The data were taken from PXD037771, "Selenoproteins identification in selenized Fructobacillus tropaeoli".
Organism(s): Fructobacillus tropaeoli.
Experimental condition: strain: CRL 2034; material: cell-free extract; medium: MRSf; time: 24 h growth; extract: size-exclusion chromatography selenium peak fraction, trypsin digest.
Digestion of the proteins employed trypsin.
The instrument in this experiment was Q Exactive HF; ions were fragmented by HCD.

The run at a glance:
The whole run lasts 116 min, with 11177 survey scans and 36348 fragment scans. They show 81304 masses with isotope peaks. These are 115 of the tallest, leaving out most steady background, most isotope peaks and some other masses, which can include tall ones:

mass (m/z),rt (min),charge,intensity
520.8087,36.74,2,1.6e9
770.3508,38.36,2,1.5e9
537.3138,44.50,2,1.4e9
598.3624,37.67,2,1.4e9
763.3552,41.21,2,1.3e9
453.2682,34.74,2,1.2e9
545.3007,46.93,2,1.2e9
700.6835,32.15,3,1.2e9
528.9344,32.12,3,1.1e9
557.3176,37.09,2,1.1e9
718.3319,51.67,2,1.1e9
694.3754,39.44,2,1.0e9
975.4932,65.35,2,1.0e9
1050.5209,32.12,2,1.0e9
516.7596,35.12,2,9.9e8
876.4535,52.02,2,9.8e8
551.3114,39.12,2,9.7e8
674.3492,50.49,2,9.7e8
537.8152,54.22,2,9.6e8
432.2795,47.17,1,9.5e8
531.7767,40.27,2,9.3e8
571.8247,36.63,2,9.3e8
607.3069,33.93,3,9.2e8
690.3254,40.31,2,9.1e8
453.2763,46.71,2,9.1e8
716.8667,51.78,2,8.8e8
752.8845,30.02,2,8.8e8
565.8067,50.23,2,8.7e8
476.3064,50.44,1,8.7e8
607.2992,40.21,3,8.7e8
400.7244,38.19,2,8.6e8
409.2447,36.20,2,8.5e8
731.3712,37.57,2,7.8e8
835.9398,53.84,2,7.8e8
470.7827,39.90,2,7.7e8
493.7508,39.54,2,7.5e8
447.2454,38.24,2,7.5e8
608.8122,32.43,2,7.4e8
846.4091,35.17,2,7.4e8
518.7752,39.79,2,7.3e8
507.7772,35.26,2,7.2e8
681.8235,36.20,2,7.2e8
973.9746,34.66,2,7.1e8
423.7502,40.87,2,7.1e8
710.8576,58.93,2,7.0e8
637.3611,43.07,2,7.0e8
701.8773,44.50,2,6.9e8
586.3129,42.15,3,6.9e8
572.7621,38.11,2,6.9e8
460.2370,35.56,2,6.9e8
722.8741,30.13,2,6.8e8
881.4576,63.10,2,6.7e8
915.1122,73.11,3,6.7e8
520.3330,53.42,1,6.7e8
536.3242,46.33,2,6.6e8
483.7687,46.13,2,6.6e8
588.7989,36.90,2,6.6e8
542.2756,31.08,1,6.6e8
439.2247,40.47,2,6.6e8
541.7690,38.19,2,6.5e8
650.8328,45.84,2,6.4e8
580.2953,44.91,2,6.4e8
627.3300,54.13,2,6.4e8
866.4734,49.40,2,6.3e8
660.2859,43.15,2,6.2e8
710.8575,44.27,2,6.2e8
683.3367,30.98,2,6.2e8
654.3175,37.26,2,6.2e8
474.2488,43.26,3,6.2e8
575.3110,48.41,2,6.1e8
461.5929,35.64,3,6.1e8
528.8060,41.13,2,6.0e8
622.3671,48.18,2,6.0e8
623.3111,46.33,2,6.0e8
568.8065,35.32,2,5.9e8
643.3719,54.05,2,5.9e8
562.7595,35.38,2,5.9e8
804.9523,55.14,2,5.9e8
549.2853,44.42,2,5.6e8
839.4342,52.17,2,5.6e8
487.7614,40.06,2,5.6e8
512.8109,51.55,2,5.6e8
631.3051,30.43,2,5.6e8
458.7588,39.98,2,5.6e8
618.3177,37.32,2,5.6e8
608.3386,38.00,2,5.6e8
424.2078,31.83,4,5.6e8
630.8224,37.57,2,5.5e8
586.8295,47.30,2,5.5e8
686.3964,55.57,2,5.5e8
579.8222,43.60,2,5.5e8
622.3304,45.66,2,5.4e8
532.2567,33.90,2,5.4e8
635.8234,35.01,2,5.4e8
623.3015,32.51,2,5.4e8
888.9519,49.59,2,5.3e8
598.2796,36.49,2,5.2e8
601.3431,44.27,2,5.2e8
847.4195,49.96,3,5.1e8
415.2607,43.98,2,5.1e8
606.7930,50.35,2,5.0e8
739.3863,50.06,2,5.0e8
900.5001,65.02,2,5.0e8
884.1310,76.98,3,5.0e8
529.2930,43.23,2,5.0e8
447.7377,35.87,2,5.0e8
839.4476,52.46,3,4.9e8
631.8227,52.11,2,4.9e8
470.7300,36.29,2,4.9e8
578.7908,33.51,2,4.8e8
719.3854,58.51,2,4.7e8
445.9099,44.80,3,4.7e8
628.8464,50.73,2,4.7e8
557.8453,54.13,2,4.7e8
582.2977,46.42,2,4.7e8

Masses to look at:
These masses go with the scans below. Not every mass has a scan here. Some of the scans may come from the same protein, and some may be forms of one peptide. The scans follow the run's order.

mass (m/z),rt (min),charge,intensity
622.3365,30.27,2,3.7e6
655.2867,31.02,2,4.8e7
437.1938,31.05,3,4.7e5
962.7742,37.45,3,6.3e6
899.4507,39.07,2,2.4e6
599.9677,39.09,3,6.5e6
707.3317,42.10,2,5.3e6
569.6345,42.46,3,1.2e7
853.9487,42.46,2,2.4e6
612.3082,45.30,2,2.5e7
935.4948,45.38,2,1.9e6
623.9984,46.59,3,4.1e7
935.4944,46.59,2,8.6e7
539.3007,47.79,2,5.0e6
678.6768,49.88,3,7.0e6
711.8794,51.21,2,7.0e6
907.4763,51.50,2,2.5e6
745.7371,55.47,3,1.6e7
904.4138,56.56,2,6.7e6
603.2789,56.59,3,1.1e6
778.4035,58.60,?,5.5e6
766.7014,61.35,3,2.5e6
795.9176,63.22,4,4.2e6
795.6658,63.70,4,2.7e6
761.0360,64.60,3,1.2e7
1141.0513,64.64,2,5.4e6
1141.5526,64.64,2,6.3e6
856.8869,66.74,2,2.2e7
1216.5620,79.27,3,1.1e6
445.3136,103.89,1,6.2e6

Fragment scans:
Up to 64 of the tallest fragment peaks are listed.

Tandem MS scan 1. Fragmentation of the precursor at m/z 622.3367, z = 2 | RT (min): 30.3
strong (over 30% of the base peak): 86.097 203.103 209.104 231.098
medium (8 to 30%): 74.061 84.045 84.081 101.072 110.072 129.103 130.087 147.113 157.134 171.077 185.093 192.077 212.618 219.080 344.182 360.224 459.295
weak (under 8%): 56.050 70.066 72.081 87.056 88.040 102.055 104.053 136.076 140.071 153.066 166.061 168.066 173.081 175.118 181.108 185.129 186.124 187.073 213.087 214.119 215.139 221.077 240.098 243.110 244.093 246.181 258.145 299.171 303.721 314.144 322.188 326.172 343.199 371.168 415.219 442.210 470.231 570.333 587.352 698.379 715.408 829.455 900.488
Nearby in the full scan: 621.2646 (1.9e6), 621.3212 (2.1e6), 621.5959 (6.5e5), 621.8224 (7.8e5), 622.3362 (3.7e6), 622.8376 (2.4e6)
Likeliest peptide: TELANQQVNVK
Posterior probability: 0.99
From: MarR family (MarR) (R53137_KAKDMLNK_00844, A0ABM9MUU8)
Assignments: 147.113 y1 | 246.181 y2 | 360.224 y3 | 459.295 y4 | 587.352 y5 | 715.408 y6 | 829.455 y7 | 900.488 y8 | 231.098 b2 | 344.182 b3 | 415.219 b4 | 129.103 y1-H2O | 130.087 y1-NH3 | 343.199 y3-NH3 | 698.379 y6-NH3 | 213.087 b2-H2O | 326.172 b3-H2O | 74.061 a1 | 203.103 a2 | 157.134 internal LA-CO | 185.129 internal LA | 186.124 internal VN-CO | 214.119 internal VN | 243.110 internal NQ | 299.171 internal LAN | 314.144 internal ANQ | 371.168 internal NQQ | 72.081 V immonium | 84.045 E-H2O immonium | 84.081 K-NH3 immonium | 86.097 L/I immonium | 87.056 N immonium | 101.072 Q immonium | 102.055 E immonium

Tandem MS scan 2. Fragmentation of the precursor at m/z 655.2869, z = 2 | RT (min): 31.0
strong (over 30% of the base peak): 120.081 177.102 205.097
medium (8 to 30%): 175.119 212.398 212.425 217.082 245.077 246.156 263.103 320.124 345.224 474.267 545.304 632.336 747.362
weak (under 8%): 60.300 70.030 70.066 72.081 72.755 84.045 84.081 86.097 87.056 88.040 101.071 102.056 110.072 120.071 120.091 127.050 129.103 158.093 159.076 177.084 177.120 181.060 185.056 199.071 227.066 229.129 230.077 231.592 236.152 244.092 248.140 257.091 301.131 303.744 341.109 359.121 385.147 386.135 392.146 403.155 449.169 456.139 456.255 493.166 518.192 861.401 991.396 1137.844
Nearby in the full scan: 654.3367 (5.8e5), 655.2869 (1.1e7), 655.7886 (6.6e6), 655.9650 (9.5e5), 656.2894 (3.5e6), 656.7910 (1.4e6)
Likeliest peptide: GFDENDSAEVAR
Posterior probability: 0.99
From: Serine hydroxymethyltransferase (glyA, A0A3F3H747)
Assignments: 175.119 y1 | 246.156 y2 | 345.224 y3 | 474.267 y4 | 545.304 y5 | 632.336 y6 | 747.362 y7 | 861.401 y8 | 205.097 b2 | 320.124 b3 | 449.169 b4 | 158.093 y1-NH3 | 229.129 y2-NH3 | 456.255 y4-H2O | 177.102 a2 | 159.076 internal SA | 217.082 internal DE-CO | 227.066 internal DE-H2O | 230.077 internal ND | 244.092 internal EN | 245.077 internal DE | 263.103 internal FD | 341.109 internal DEN-H2O | 359.121 internal DEN | 392.146 internal FDE | 72.081 V immonium | 84.045 E-H2O immonium | 87.056 N immonium | 88.040 D immonium | 102.056 E immonium | 120.081 F immonium

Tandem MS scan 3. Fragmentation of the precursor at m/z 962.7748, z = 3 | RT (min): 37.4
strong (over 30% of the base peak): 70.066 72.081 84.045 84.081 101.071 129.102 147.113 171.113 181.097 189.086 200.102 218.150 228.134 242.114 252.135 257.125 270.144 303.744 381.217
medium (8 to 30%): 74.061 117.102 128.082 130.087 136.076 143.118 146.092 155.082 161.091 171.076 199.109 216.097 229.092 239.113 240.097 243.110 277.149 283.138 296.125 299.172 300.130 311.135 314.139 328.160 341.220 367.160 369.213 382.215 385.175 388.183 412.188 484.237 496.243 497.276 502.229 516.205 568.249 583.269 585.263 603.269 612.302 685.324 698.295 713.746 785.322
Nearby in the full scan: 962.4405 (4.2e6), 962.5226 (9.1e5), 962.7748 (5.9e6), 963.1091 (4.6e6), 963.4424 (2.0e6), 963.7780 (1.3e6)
Likeliest peptide: unknown

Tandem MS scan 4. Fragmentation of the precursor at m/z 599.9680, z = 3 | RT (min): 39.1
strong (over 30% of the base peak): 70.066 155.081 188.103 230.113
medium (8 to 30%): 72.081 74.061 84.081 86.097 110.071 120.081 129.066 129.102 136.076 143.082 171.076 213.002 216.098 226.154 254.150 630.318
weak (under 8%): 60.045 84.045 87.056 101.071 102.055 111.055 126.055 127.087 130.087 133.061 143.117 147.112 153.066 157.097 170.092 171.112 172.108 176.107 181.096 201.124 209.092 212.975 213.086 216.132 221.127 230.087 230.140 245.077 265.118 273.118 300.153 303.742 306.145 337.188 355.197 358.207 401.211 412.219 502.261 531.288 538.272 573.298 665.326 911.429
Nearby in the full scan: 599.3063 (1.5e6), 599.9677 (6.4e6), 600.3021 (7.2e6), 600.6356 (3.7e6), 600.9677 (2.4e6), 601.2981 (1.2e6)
Likeliest peptide: NTPGVTGFLGSHGAGSKPN
Posterior probability: 0.99
From: Transcription termination/antitermination protein NusG (nusG, A0ABN9YWE5)
Assignments: 133.061 y1 | 230.113 y2 | 358.207 y3 | 502.261 y5 | 573.298 y6 | 630.318 y7 | 911.429 y10 | 665.326 y14 2+ | 216.098 b2 | 213.086 y2-NH3 | 87.056 a1 | 188.103 a2 | 101.071 internal GA-CO | 127.087 internal PG-CO | 129.066 internal GA | 129.102 internal GV-CO | 143.117 internal LG-CO | 155.081 internal PG | 157.097 internal GV | 171.112 internal LG | 201.124 internal VT | 216.132 internal SK | 226.154 internal KP | 254.150 internal PGV | 273.118 internal GAGS | 306.145 internal TGF | 355.197 internal TPGV | 412.219 internal PGVTG | 60.045 S immonium | 70.066 P immonium | 72.081 V immonium | 74.061 T immonium | 84.081 K-NH3 immonium | 86.097 L/I immonium | 110.071 H immonium | 120.081 F immonium

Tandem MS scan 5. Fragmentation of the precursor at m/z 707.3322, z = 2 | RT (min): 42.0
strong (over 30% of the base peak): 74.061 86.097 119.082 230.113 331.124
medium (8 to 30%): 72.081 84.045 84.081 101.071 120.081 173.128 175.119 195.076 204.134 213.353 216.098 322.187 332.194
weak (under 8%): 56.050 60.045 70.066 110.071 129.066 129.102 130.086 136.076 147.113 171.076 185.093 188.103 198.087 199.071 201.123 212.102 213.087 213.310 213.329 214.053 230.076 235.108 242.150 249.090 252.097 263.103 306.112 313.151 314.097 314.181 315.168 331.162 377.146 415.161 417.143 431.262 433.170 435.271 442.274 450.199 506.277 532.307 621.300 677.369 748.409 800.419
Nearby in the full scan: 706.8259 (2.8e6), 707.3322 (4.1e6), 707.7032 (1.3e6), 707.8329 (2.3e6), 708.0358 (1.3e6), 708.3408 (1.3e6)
Likeliest peptide: TQTM(+15.99)GMANQIFR
Posterior probability: 0.50
Alternative assignments: TQTMGM(+15.99)ANQIFR, 0.45
The site of the modification is ambiguous.
From: Transcription termination/antitermination protein NusG (nusG, A0ABN9YWE5)
Assignments for the first candidate: 175.119 y1 | 322.187 y2 | 435.271 y3 | 677.369 y5 | 748.409 y6 | 230.113 b2 | 331.162 b3 | 212.102 b2-H2O | 213.087 b2-NH3 | 313.151 b3-H2O | 74.061 a1 | 306.112 internal TM(+15.99)G | 377.146 internal QTM(+15.99) | 84.045 Q-NH3 immonium | 86.097 L/I immonium | 101.071 Q immonium | 120.081 F immonium

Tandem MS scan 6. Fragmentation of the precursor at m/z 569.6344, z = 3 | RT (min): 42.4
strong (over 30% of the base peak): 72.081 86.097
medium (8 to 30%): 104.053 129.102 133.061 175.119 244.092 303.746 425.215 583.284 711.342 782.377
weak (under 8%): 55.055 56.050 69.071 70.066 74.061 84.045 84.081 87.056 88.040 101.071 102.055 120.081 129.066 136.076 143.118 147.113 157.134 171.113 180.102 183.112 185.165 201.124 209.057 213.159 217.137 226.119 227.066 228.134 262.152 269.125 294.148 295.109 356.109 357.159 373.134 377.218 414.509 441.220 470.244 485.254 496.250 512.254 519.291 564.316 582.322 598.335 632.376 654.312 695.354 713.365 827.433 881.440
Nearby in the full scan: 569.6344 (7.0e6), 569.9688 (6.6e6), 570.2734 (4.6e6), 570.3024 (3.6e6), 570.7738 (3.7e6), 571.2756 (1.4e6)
Likeliest peptide: EVKPQMIVAGASAYSR
Posterior probability: 0.99
From: Serine hydroxymethyltransferase (glyA, A0A3F3H747)
Assignments: 175.119 y1 | 262.152 y2 | 425.215 y3 | 496.250 y4 | 583.284 y5 | 654.312 y6 | 711.342 y7 | 782.377 y8 | 881.440 y9 | 441.220 y9 2+ | 582.322 b5 | 713.365 b6 | 564.316 b5-H2O | 695.354 b6-H2O | 102.055 a1 | 201.124 a2 | 129.066 internal AG | 143.118 internal VA-CO | 171.113 internal VA | 185.165 internal IV-CO | 213.159 internal IV | 226.119 internal PQ | 228.134 internal VAG | 357.159 internal PQM | 470.244 internal PQMI | 485.254 internal KPQM | 70.066 P immonium | 72.081 V immonium | 84.045 E-H2O immonium | 84.081 K-NH3 immonium | 86.097 L/I immonium | 101.071 Q immonium | 104.053 M immonium | 136.076 Y immonium

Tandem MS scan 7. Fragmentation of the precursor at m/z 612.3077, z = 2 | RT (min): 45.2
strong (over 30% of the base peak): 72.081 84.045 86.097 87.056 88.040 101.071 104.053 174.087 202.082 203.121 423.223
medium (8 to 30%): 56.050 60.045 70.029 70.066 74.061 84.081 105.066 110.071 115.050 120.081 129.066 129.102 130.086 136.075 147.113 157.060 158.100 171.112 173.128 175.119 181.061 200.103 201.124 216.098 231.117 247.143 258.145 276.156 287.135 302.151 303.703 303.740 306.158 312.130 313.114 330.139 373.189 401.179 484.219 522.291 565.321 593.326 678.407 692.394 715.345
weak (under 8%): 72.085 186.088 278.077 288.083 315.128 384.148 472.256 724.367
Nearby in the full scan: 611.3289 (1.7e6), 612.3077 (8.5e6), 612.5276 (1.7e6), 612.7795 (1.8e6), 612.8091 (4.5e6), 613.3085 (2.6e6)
Likeliest peptide: NSQAMVAVFEK
Posterior probability: 0.99
From: Serine hydroxymethyltransferase (glyA, A0A3F3H747)
Assignments: 147.113 y1 | 276.156 y2 | 423.223 y3 | 522.291 y4 | 593.326 y5 | 692.394 y6 | 202.082 b2 | 330.139 b3 | 401.179 b4 | 129.102 y1-H2O | 130.086 y1-NH3 | 258.145 y2-H2O | 312.130 b3-H2O | 313.114 b3-NH3 | 384.148 b4-NH3 | 87.056 a1 | 174.087 a2 | 302.151 a3 | 171.112 internal VA | 200.103 internal QA | 203.121 internal MV-CO | 216.098 internal SQ | 231.117 internal MV | 247.143 internal VF | 287.135 internal SQA | 373.189 internal AMVA | 60.045 S immonium | 72.081 V immonium | 84.045 E-H2O immonium | 84.081 K-NH3 immonium | 101.071 Q immonium | 104.053 M immonium | 120.081 F immonium

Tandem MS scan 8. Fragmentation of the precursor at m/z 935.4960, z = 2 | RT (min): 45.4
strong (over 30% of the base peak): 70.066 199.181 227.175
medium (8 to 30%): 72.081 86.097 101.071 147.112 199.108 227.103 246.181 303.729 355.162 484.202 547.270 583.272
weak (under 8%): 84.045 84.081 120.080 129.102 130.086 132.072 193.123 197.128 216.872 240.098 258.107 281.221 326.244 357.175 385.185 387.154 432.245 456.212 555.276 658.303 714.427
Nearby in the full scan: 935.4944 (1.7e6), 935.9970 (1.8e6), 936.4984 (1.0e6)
Likeliest peptide: ILVPEQEVSTVQDGEVK
Posterior probability: 0.90
From: Transcription termination/antitermination protein NusG (nusG, A0ABN9YWE5)
Assignments: 147.112 y1 | 246.181 y2 | 432.245 y4 | 547.270 y5 | 227.175 b2 | 326.244 b3 | 129.102 y1-H2O | 130.086 y1-NH3 | 658.303 y6-NH3 | 199.181 a2 | 197.128 internal VP | 199.108 internal PE-CO | 227.103 internal PE | 240.098 internal EQ-H2O | 258.107 internal EQ | 355.162 internal PEQ | 357.175 internal QEV | 484.202 internal PEQE | 583.272 internal PEQEV | 70.066 P immonium | 72.081 V immonium | 84.045 E-H2O immonium | 84.081 K-NH3 immonium | 86.097 L/I immonium | 101.071 Q immonium

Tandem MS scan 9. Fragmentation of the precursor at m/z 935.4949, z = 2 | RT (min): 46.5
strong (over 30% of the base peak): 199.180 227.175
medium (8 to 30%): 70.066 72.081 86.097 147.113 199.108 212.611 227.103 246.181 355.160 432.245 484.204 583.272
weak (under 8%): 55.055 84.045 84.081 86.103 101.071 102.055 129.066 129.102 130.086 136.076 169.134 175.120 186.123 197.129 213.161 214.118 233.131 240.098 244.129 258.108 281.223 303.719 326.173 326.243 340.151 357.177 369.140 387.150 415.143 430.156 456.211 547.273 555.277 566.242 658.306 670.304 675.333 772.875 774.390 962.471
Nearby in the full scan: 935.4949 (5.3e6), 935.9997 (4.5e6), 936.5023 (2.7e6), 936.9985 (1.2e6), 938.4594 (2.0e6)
The same precursor as scan 8. The peaks in common include scan 8's b2, b3, y1, y2, y4 and y5.
Likeliest peptide: ILVPEQEVSTVQDGEVK
Posterior probability: 0.99
From: Transcription termination/antitermination protein NusG (nusG, A0ABN9YWE5)
Assignments: 147.113 y1 | 246.181 y2 | 432.245 y4 | 547.273 y5 | 675.333 y6 | 962.471 y9 | 772.875 y14 2+ | 227.175 b2 | 326.243 b3 | 129.102 y1-H2O | 130.086 y1-NH3 | 658.306 y6-NH3 | 199.180 a2 | 169.134 internal VP-CO | 197.129 internal VP | 199.108 internal PE-CO | 213.161 internal LV | 227.103 internal PE | 240.098 internal EQ-H2O | 258.108 internal EQ | 326.173 internal VPE | 355.160 internal PEQ | 357.177 internal QEV | 369.140 internal EQE-H2O | 387.150 internal EQE | 430.156 internal QDGE | 484.204 internal PEQE | 583.272 internal PEQEV | 670.304 internal PEQEVS | 70.066 P immonium | 72.081 V immonium | 84.045 E-H2O immonium | 84.081 K-NH3 immonium | 86.097 L/I immonium | 101.071 Q immonium | 102.055 E immonium

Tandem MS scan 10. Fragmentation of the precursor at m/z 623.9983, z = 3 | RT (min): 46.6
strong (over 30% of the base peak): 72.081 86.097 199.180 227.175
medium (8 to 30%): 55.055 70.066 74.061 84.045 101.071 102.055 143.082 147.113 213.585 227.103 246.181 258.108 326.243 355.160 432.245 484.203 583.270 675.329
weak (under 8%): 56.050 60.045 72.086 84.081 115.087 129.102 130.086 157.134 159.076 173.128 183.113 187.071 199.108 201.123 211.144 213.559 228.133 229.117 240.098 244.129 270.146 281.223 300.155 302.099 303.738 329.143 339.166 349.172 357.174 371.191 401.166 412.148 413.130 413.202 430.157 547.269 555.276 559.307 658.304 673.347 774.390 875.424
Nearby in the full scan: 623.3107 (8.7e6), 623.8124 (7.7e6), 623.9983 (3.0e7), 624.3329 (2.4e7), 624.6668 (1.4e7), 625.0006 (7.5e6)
The same neutral mass as scan 9, at another charge and at about the same time. Recurring here: scan 9's b2, b3, y1, y2, y4, y5 and y6.
Likeliest peptide: ILVPEQEVSTVQDGEVK
Posterior probability: 0.99
From: Transcription termination/antitermination protein NusG (nusG, A0ABN9YWE5)
Assignments: 147.113 y1 | 74.061 y1 2+ | 246.181 y2 | 432.245 y4 | 547.269 y5 | 675.329 y6 | 774.390 y7 | 227.175 b2 | 326.243 b3 | 129.102 y1-H2O | 130.086 y1-NH3 | 658.304 y6-NH3 | 199.180 a2 | 159.076 internal GE-CO | 173.128 internal TV-CO | 183.113 internal TV-H2O | 187.071 internal GE | 199.108 internal PE-CO | 201.123 internal TV | 227.103 internal PE | 228.133 internal VQ | 229.117 internal EV | 240.098 internal EQ-H2O | 258.108 internal EQ | 302.099 internal DGE | 339.166 internal QEV-H2O | 355.160 internal PEQ | 357.174 internal QEV | 401.166 internal DGEV | 430.157 internal QDGE | 484.203 internal PEQE | 583.270 internal PEQEV | 60.045 S immonium | 70.066 P immonium | 72.081 V immonium | 84.045 E-H2O immonium | 84.081 K-NH3 immonium | 86.097 L/I immonium | 101.071 Q immonium | 102.055 E immonium
Further peaks fit a co-eluting peptide: AAIDAMNPLSDK [z=2] - 143.082 b2 | 349.172 y3 | 371.191 b4 | 559.307 y5 | 673.347 y6 | 875.424 y8

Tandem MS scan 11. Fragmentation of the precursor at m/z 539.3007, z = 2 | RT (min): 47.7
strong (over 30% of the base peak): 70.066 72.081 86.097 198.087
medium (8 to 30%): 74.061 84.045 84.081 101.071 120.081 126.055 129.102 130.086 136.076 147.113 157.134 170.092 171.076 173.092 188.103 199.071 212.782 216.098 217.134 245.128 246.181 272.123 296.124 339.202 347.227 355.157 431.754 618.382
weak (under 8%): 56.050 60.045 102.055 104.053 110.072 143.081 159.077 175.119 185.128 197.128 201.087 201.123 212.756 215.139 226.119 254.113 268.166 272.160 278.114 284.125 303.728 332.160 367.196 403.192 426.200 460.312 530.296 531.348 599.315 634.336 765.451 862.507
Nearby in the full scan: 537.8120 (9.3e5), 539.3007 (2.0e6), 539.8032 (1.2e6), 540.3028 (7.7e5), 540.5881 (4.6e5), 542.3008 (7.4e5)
Likeliest peptide: QSPFSALTVK
Posterior probability: 0.99
From: MarR family (MarR) (R53137_KAKDMLNK_00844, A0ABM9MUU8)
Assignments: 147.113 y1 | 246.181 y2 | 347.227 y3 | 460.312 y4 | 531.348 y5 | 618.382 y6 | 765.451 y7 | 862.507 y8 | 431.754 y8 2+ | 216.098 b2 | 129.102 y1-H2O | 130.086 y1-NH3 | 198.087 b2-H2O | 199.071 b2-NH3 | 296.124 b3-NH3 | 101.071 a1 | 188.103 a2 | 530.296 parent-H2O 2+ | 157.134 internal AL-CO | 159.077 internal SA | 185.128 internal AL | 197.128 internal LT-H2O | 201.123 internal TV | 215.139 internal LT | 217.134 internal PF-CO | 245.128 internal PF | 272.160 internal SAL | 332.160 internal SPF | 60.045 S immonium | 70.066 P immonium | 72.081 V immonium | 74.061 T immonium | 84.045 Q-NH3 immonium | 84.081 K-NH3 immonium | 86.097 L/I immonium | 120.081 F immonium

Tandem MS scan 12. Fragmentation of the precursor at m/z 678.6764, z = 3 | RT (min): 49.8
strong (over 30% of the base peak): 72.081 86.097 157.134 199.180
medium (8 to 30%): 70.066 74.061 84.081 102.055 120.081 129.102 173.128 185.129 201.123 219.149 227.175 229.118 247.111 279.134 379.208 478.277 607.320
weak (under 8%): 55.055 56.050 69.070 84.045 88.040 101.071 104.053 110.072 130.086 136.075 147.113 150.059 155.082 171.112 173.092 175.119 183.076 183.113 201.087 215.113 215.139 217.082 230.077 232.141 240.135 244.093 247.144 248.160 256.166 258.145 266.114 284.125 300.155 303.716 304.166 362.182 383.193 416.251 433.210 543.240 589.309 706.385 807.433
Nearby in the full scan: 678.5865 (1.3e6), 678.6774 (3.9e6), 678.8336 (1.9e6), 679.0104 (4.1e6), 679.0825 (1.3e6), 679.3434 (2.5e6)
Likeliest peptide: AIDNEKQEVEATVEVFGR
Posterior probability: 0.99
From: Transcription termination/antitermination protein NusG (nusG, A0ABN9YWE5)
Assignments: 175.119 y1 | 232.141 y2 | 379.208 y3 | 478.277 y4 | 607.320 y5 | 304.166 y5 2+ | 706.385 y6 | 807.433 y7 | 185.129 b2 | 300.155 b3 | 543.240 b5 | 215.113 y2-NH3 | 362.182 y3-NH3 | 589.309 y5-H2O | 157.134 a2 | 155.082 internal AT-H2O | 173.092 internal AT | 173.128 internal TV-CO | 183.076 internal EA-H2O | 183.113 internal TV-H2O | 201.087 internal EA | 201.123 internal TV | 219.149 internal VF-CO | 229.118 internal ID | 230.077 internal DN | 240.135 internal EK-H2O | 244.093 internal NE | 247.144 internal VF | 258.145 internal EK | 433.210 internal EVFG | 72.081 V immonium | 74.061 T immonium | 84.045 E-H2O immonium | 84.081 K-NH3 immonium | 86.097 L/I immonium | 88.040 D immonium | 101.071 Q immonium | 102.055 E immonium | 120.081 F immonium

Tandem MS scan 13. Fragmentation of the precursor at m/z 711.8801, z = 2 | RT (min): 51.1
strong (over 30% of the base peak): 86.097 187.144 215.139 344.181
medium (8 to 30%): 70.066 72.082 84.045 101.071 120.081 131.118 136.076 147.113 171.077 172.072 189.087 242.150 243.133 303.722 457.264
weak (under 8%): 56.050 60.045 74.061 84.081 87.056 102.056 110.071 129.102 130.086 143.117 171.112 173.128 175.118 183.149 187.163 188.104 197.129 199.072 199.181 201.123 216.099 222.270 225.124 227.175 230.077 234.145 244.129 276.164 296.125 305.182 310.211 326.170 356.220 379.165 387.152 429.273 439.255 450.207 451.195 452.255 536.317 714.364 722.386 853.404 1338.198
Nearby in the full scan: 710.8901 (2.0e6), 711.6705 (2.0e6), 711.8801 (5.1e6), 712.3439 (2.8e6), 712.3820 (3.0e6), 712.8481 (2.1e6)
Likeliest peptide: TIELIASENFASK
Posterior probability: 0.99
From: Serine hydroxymethyltransferase (glyA, A0A3F3H747)
Assignments: 147.113 y1 | 234.145 y2 | 305.182 y3 | 452.255 y4 | 853.404 y8 | 215.139 b2 | 344.181 b3 | 457.264 b4 | 129.102 y1-H2O | 130.086 y1-NH3 | 197.129 b2-H2O | 326.170 b3-H2O | 439.255 b4-H2O | 74.061 a1 | 187.144 a2 | 429.273 a4 | 199.181 internal LI-CO | 225.124 internal IE-H2O | 227.175 internal LI | 243.133 internal IE | 356.220 internal IEL | 60.045 S immonium | 84.045 E-H2O immonium | 84.081 K-NH3 immonium | 86.097 L/I immonium | 87.056 N immonium | 102.056 E immonium | 120.081 F immonium

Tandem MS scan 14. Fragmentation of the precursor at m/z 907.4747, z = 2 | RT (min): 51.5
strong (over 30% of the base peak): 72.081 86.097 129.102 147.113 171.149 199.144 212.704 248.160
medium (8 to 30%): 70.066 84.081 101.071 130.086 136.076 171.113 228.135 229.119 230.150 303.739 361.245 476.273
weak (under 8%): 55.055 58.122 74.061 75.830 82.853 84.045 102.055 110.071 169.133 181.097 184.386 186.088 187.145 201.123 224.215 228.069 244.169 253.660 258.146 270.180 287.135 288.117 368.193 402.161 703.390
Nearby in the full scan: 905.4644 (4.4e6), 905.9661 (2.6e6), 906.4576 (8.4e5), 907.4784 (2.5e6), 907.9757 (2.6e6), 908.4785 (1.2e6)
Likeliest peptide: VVAGGTDNHLFNLDLTK
Posterior probability: 0.90
From: Serine hydroxymethyltransferase (glyA, A0A3F3H747)
Assignments: 147.113 y1 | 248.160 y2 | 361.245 y3 | 476.273 y4 | 703.390 y6 | 199.144 b2 | 270.180 b3 | 129.102 y1-H2O | 130.086 y1-NH3 | 230.150 y2-H2O | 171.149 a2 | 171.113 internal VA | 186.088 internal AGG | 201.123 internal LD-CO | 228.135 internal NL | 229.119 internal LD | 287.135 internal AGGT | 72.081 V immonium | 74.061 T immonium | 84.081 K-NH3 immonium | 86.097 L/I immonium | 110.071 H immonium

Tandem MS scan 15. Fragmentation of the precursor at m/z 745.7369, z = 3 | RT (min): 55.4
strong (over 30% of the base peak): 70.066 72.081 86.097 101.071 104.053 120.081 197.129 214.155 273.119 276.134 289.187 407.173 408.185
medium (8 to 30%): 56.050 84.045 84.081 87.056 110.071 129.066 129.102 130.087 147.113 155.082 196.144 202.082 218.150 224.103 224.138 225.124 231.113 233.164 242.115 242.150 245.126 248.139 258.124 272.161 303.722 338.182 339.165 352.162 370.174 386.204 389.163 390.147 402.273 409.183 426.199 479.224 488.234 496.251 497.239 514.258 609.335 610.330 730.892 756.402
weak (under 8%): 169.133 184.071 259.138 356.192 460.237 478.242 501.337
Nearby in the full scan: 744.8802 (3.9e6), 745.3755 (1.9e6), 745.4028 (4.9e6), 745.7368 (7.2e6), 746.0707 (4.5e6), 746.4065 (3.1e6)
Likeliest peptide: QINSAIFPGSQGGPLEHVIAAK via the M+1 peak
Posterior probability: 0.90
From: Serine hydroxymethyltransferase (glyA, A0A3F3H747)
Assignments: 147.113 y1 | 218.150 y2 | 289.187 y3 | 402.273 y4 | 501.337 y5 | 730.892 y15 2+ | 242.150 b2 | 356.192 b3 | 514.258 b5 | 129.102 y1-H2O | 130.087 y1-NH3 | 272.161 y3-NH3 | 224.138 b2-H2O | 225.124 b2-NH3 | 338.182 b3-H2O | 339.165 b3-NH3 | 426.199 b4-NH3 | 496.251 b5-H2O | 497.239 b5-NH3 | 609.335 b6-H2O | 756.402 b7-H2O | 101.071 a1 | 214.155 a2 | 155.082 internal PG | 184.071 internal NS-H2O | 202.082 internal NS | 224.103 internal PGS-H2O | 242.115 internal PGS | 273.119 internal NSA | 370.174 internal PGSQ | 386.204 internal INSA | 70.066 P immonium | 72.081 V immonium | 84.045 E-H2O immonium | 84.081 K-NH3 immonium | 86.097 L/I immonium | 87.056 N immonium | 110.071 H immonium | 120.081 F immonium

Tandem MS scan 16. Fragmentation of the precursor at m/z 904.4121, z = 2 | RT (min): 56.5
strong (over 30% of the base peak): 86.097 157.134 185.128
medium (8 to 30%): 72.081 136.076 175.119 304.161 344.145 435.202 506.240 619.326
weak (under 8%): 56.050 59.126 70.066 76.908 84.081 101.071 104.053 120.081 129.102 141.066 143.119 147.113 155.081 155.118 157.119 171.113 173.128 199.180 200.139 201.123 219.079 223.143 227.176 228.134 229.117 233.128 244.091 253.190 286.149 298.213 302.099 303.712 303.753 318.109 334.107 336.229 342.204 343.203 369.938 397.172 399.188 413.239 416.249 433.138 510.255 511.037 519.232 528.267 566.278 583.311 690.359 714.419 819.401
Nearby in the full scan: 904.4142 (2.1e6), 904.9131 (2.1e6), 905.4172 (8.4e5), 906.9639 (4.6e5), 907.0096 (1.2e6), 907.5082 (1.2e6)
Likeliest peptide: ALLDDMSNEEALAMER
Posterior probability: 0.99
From: MarR family (MarR) (R53137_KAKDMLNK_00844, A0ABM9MUU8)
Assignments: 175.119 y1 | 304.161 y2 | 435.202 y3 | 506.240 y4 | 619.326 y5 | 690.359 y6 | 819.401 y7 | 185.128 b2 | 298.213 b3 | 413.239 b4 | 528.267 b5 | 286.149 y2-H2O | 510.255 b5-H2O | 157.134 a2 | 199.180 internal LL-CO | 201.123 internal LD-CO | 219.079 internal MS | 227.176 internal LL | 229.117 internal LD | 244.091 internal NE | 334.107 internal DMS | 342.204 internal LLD | 344.145 internal LDD | 86.097 L/I immonium | 104.053 M immonium

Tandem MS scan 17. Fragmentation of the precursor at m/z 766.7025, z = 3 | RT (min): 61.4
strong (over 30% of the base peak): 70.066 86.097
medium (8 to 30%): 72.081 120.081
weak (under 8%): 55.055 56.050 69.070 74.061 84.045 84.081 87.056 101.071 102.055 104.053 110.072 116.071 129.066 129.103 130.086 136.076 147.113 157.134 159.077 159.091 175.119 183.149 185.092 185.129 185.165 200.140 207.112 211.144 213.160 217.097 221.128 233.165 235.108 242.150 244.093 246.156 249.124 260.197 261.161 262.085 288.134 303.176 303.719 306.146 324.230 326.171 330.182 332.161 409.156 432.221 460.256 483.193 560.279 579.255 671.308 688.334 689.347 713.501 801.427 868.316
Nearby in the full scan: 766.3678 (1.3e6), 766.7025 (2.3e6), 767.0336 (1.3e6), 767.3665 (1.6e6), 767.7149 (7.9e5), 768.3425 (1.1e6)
Likeliest peptide: M(+15.99)NFTDQDPLIFSAIQQEGAR via the M+1 peak
Posterior probability: 0.99
From: Serine hydroxymethyltransferase (glyA, A0A3F3H747)
Assignments: 175.119 y1 | 246.156 y2 | 303.176 y3 | 432.221 y4 | 560.279 y5 | 688.334 y6 | 801.427 y7 | 262.085 b2 | 409.156 b3 | 868.316 b7 | 671.308 y6-NH3 | 129.066 internal GA | 157.134 internal AI-CO | 159.077 internal SA | 183.149 internal PL-CO | 185.129 internal AI | 207.112 internal FS-CO | 211.144 internal PL | 217.097 internal FS-H2O | 221.128 internal FT-CO | 233.165 internal IF-CO | 235.108 internal FS | 242.150 internal IQ | 244.093 internal DQ | 249.124 internal FT | 261.161 internal IF | 288.134 internal FSA-H2O | 306.146 internal FSA | 324.230 internal PLI | 326.171 internal DPL | 70.066 P immonium | 74.061 T immonium | 84.045 E-H2O immonium | 86.097 L/I immonium | 87.056 N immonium | 101.071 Q immonium | 102.055 E immonium | 104.053 M immonium | 120.081 F immonium

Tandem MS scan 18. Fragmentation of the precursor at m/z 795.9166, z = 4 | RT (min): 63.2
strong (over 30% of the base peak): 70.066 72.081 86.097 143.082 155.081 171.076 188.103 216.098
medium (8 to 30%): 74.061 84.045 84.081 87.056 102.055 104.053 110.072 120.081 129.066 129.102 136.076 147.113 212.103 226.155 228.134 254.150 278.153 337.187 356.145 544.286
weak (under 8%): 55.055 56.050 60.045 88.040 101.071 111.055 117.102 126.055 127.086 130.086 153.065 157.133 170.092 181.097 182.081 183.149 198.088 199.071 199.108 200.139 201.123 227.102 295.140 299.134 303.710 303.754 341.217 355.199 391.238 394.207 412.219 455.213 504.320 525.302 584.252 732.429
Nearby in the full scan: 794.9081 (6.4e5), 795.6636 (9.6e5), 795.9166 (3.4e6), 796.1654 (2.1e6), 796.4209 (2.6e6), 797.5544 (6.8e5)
Likeliest peptide: NTPGVTGFLGSHGAGSKPNSLLPEEVELLMK via the M+1 peak
Posterior probability: 0.60
From: Transcription termination/antitermination protein NusG (nusG, A0ABN9YWE5), if the peptide is right
Assignments: 147.113 y1 | 74.061 y1 2+ | 278.153 y2 | 391.238 y3 | 504.320 y4 | 732.429 y6 | 544.286 y9 2+ | 216.098 b2 | 129.102 y1-H2O | 130.086 y1-NH3 | 198.088 b2-H2O | 199.071 b2-NH3 | 295.140 b3-H2O | 87.056 a1 | 188.103 a2 | 101.071 internal GA-CO | 127.086 internal PG-CO | 129.066 internal GA | 155.081 internal PG | 181.097 internal TP-H2O | 199.108 internal TP | 201.123 internal VT | 212.103 internal PN | 226.155 internal KP | 227.102 internal PE | 254.150 internal PGV | 299.134 internal PNS | 355.199 internal TPGV | 356.145 internal PEE | 412.219 internal PNSL | 455.213 internal PEEV | 525.302 internal PNSLL | 584.252 internal PEEVE | 60.045 S immonium | 70.066 P immonium | 72.081 V immonium | 84.045 E-H2O immonium | 84.081 K-NH3 immonium | 86.097 L/I immonium | 102.055 E immonium | 104.053 M immonium | 110.072 H immonium | 120.081 F immonium

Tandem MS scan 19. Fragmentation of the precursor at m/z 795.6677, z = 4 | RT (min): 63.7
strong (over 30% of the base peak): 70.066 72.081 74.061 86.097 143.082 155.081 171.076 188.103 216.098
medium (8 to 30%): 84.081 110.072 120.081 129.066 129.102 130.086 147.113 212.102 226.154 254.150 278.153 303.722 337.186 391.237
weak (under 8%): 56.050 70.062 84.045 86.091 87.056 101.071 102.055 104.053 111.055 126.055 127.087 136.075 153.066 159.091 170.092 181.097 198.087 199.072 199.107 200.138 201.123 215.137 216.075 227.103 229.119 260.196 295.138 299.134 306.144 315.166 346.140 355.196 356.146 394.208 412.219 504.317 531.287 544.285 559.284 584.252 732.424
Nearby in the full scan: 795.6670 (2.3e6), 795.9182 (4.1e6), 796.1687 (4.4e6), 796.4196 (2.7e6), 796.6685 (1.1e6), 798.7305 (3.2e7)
Likeliest peptide: NTPGVTGFLGSHGAGSKPNSLLPEEVELLMK
Posterior probability: 0.60
From: Transcription termination/antitermination protein NusG (nusG, A0ABN9YWE5), if the peptide is right
Assignments: 147.113 y1 | 74.061 y1 2+ | 278.153 y2 | 391.237 y3 | 504.317 y4 | 732.424 y6 | 544.285 y9 2+ | 216.098 b2 | 129.102 y1-H2O | 130.086 y1-NH3 | 198.087 b2-H2O | 199.072 b2-NH3 | 295.138 b3-H2O | 87.056 a1 | 188.103 a2 | 101.071 internal GA-CO | 127.087 internal PG-CO | 129.066 internal GA | 155.081 internal PG | 181.097 internal TP-H2O | 199.107 internal TP | 201.123 internal VT | 212.102 internal PN | 226.154 internal KP | 227.103 internal PE | 229.119 internal EV | 254.150 internal PGV | 299.134 internal PNS | 306.144 internal TGF | 315.166 internal NSL | 355.196 internal TPGV | 356.146 internal PEE | 412.219 internal PNSL | 559.284 internal PGVTGF | 584.252 internal PEEVE | 70.066 P immonium | 72.081 V immonium | 84.045 E-H2O immonium | 84.081 K-NH3 immonium | 86.097 L/I immonium | 102.055 E immonium | 104.053 M immonium | 110.072 H immonium | 120.081 F immonium

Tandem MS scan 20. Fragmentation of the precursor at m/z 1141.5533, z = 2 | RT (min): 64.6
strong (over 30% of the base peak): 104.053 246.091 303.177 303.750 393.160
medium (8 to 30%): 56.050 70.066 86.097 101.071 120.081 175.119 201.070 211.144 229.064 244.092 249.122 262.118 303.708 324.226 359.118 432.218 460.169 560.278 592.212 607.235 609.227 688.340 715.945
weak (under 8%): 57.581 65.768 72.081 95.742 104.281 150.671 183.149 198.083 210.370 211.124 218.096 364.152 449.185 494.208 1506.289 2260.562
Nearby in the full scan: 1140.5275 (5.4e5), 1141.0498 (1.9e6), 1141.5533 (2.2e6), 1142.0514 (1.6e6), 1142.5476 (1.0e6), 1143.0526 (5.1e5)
Likeliest peptide: MNFTDQDPLIFSAIQQEGAR via the M+1 peak
Posterior probability: 0.90
From: Serine hydroxymethyltransferase (glyA, A0A3F3H747)
Assignments: 175.119 y1 | 303.177 y3 | 432.218 y4 | 560.278 y5 | 688.340 y6 | 246.091 b2 | 393.160 b3 | 494.208 b4 | 609.227 b5 | 229.064 b2-NH3 | 592.212 b5-NH3 | 218.096 a2 | 183.149 internal PL-CO | 211.144 internal PL | 244.092 internal DQ | 249.122 internal FT | 262.118 internal NF | 324.226 internal PLI | 359.118 internal DQD | 364.152 internal FTD | 460.169 internal TDQD | 70.066 P immonium | 86.097 L/I immonium | 101.071 Q immonium | 104.053 M immonium | 120.081 F immonium

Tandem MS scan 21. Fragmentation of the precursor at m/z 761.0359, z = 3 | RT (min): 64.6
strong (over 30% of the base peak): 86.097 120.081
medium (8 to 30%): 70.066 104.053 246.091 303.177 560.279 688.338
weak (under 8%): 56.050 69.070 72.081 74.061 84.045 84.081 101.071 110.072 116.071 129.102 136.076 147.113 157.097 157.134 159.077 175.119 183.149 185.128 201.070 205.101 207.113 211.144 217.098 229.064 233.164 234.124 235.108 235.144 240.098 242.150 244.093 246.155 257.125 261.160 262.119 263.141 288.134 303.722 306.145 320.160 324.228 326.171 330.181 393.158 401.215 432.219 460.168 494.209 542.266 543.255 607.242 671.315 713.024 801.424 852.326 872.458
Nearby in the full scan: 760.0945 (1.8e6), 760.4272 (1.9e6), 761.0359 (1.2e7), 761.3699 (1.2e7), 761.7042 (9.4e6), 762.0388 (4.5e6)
Likeliest peptide: MNFTDQDPLIFSAIQQEGAR
Posterior probability: 0.99
From: Serine hydroxymethyltransferase (glyA, A0A3F3H747)
Assignments: 175.119 y1 | 246.155 y2 | 303.177 y3 | 432.219 y4 | 560.279 y5 | 688.338 y6 | 801.424 y7 | 401.215 y7 2+ | 872.458 y8 | 246.091 b2 | 393.158 b3 | 494.209 b4 | 852.326 b7 | 542.266 y5-H2O | 543.255 y5-NH3 | 671.315 y6-NH3 | 229.064 b2-NH3 | 157.134 internal AI-CO | 159.077 internal SA | 183.149 internal PL-CO | 185.128 internal AI | 207.113 internal FS-CO | 211.144 internal PL | 217.098 internal FS-H2O | 233.164 internal IF-CO | 234.124 internal NF-CO | 235.108 internal FS | 242.150 internal IQ | 244.093 internal DQ | 257.125 internal QQ | 261.160 internal IF | 262.119 internal NF | 288.134 internal FSA-H2O | 306.145 internal FSA | 324.228 internal PLI | 326.171 internal DPL | 460.168 internal TDQD | 70.066 P immonium | 74.061 T immonium | 84.045 E-H2O immonium | 86.097 L/I immonium | 101.071 Q immonium | 104.053 M immonium | 120.081 F immonium

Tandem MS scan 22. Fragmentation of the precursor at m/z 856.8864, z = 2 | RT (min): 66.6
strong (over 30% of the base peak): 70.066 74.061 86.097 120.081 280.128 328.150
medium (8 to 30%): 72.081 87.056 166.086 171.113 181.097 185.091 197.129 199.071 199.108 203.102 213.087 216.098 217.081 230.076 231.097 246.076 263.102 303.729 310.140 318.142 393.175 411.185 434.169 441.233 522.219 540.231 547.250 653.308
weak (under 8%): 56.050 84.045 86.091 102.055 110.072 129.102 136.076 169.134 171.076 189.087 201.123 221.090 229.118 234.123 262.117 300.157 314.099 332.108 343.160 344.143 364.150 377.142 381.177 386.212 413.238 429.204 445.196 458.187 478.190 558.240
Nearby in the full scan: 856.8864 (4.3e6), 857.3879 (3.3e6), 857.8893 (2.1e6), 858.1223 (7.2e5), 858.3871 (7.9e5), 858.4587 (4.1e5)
Likeliest peptide: ETPTELGFNDIDTNF
Posterior probability: 0.99
From: Transcription termination/antitermination protein NusG (nusG, A0ABN9YWE5)
Assignments: 166.086 y1 | 280.128 y2 | 381.177 y3 | 231.097 b2 | 328.150 b3 | 558.240 b5 | 262.117 y2-H2O | 263.102 y2-NH3 | 364.150 y3-NH3 | 478.190 y4-H2O | 213.087 b2-H2O | 310.140 b3-H2O | 411.185 b4-H2O | 540.231 b5-H2O | 653.308 b6-H2O | 102.055 a1 | 203.102 a2 | 300.157 a3 | 171.113 internal LG | 181.097 internal TP-H2O | 189.087 internal DT-CO | 199.071 internal DT-H2O | 199.108 internal TP | 201.123 internal DI-CO | 216.098 internal TN | 217.081 internal DT | 229.118 internal DI | 230.076 internal ND | 343.160 internal NDI | 344.143 internal DID | 377.142 internal FND | 434.169 internal GFND | 441.233 internal PTEL | 458.187 internal NDID | 70.066 P immonium | 74.061 T immonium | 84.045 E-H2O immonium | 86.097 L/I immonium | 87.056 N immonium | 120.081 F immonium

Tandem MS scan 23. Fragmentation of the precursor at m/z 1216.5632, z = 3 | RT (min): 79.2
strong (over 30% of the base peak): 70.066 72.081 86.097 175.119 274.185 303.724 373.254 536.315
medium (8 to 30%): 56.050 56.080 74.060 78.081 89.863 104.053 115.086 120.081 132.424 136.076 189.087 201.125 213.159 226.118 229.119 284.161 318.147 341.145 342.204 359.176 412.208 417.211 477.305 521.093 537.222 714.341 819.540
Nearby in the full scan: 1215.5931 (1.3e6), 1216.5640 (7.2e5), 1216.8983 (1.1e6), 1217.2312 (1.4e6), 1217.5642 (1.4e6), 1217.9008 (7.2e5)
Likeliest peptide: TSIENDFPGYVLVEMATPQDGNMTDEAWYVVR
Posterior probability: 0.60
From: Transcription termination/antitermination protein NusG (nusG, A0ABN9YWE5), if the peptide is right
Assignments: 175.119 y1 | 274.185 y2 | 373.254 y3 | 536.315 y4 | 189.087 b2 | 284.161 b3-H2O | 74.060 a1 | 213.159 internal VL | 226.118 internal PQ | 229.119 internal VE | 341.145 internal PQD | 342.204 internal LVE | 417.211 internal PGYV | 70.066 P immonium | 72.081 V immonium | 86.097 L/I immonium | 104.053 M immonium | 120.081 F immonium | 136.076 Y immonium

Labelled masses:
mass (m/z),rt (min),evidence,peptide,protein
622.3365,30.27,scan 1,TELANQQVNVK,MarR family (MarR) (A0ABM9MUU8)
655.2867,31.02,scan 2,GFDENDSAEVAR,glyA
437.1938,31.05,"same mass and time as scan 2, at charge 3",GFDENDSAEVAR,glyA
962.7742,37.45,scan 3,unknown,-
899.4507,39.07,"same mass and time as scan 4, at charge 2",NTPGVTGFLGSHGAGSKPN,nusG
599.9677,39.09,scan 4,NTPGVTGFLGSHGAGSKPN,nusG
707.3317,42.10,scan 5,TQTM(+15.99)GMANQIFR (site uncertain),nusG
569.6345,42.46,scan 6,EVKPQMIVAGASAYSR,glyA
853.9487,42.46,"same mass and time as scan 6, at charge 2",EVKPQMIVAGASAYSR,glyA
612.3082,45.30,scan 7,NSQAMVAVFEK,glyA
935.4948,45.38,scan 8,ILVPEQEVSTVQDGEVK,nusG
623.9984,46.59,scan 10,ILVPEQEVSTVQDGEVK,nusG
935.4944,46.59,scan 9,ILVPEQEVSTVQDGEVK,nusG
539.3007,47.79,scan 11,QSPFSALTVK,MarR family (MarR) (A0ABM9MUU8)
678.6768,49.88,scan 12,AIDNEKQEVEATVEVFGR,nusG
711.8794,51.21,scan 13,TIELIASENFASK,glyA
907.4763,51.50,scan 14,VVAGGTDNHLFNLDLTK,glyA
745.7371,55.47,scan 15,QINSAIFPGSQGGPLEHVIAAK via the M+1 peak,glyA
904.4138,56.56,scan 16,ALLDDMSNEEALAMER,MarR family (MarR) (A0ABM9MUU8)
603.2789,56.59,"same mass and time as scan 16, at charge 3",ALLDDMSNEEALAMER,MarR family (MarR) (A0ABM9MUU8)
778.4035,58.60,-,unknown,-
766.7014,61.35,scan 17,M(+15.99)NFTDQDPLIFSAIQQEGAR via the M+1 peak,glyA
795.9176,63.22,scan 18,NTPGVTGFLGSHGAGSKPNSLLPEEVELLMK via the M+1 peak (uncertain),"nusG, if the peptide is right"
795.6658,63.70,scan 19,NTPGVTGFLGSHGAGSKPNSLLPEEVELLMK (uncertain),"nusG, if the peptide is right"
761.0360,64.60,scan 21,MNFTDQDPLIFSAIQQEGAR,glyA
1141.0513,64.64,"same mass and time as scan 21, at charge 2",MNFTDQDPLIFSAIQQEGAR,glyA
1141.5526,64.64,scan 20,MNFTDQDPLIFSAIQQEGAR via the M+1 peak,glyA
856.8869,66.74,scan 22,ETPTELGFNDIDTNF,nusG
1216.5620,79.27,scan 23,TSIENDFPGYVLVEMATPQDGNMTDEAWYVVR (uncertain),"nusG, if the peptide is right"
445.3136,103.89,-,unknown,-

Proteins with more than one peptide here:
- Scans 1, 11 and 16: 3 peptides of MarR family (MarR) (R53137_KAKDMLNK_00844, A0ABM9MUU8). These scans cover residues 4-14, 37-46 and 126-141 of its 156 residues.
- Scans 2, 6, 7, 13, 14, 15, 17, 20 and 21: 7 peptides of Serine hydroxymethyltransferase (glyA, A0A3F3H747). These scans cover residues 1-20, 24-36, 160-175, 244-265, 287-297, 303-319 and 367-378 of its 410 residues.
- Scans 4, 5, 8, 9, 10, 12 and 22: 5 peptides of Transcription termination/antitermination protein NusG (nusG, A0ABN9YWE5). These scans cover residues 43-71, 104-122 and 170-202 of its 202 residues. Scans 18, 19 and 23 may belong here too.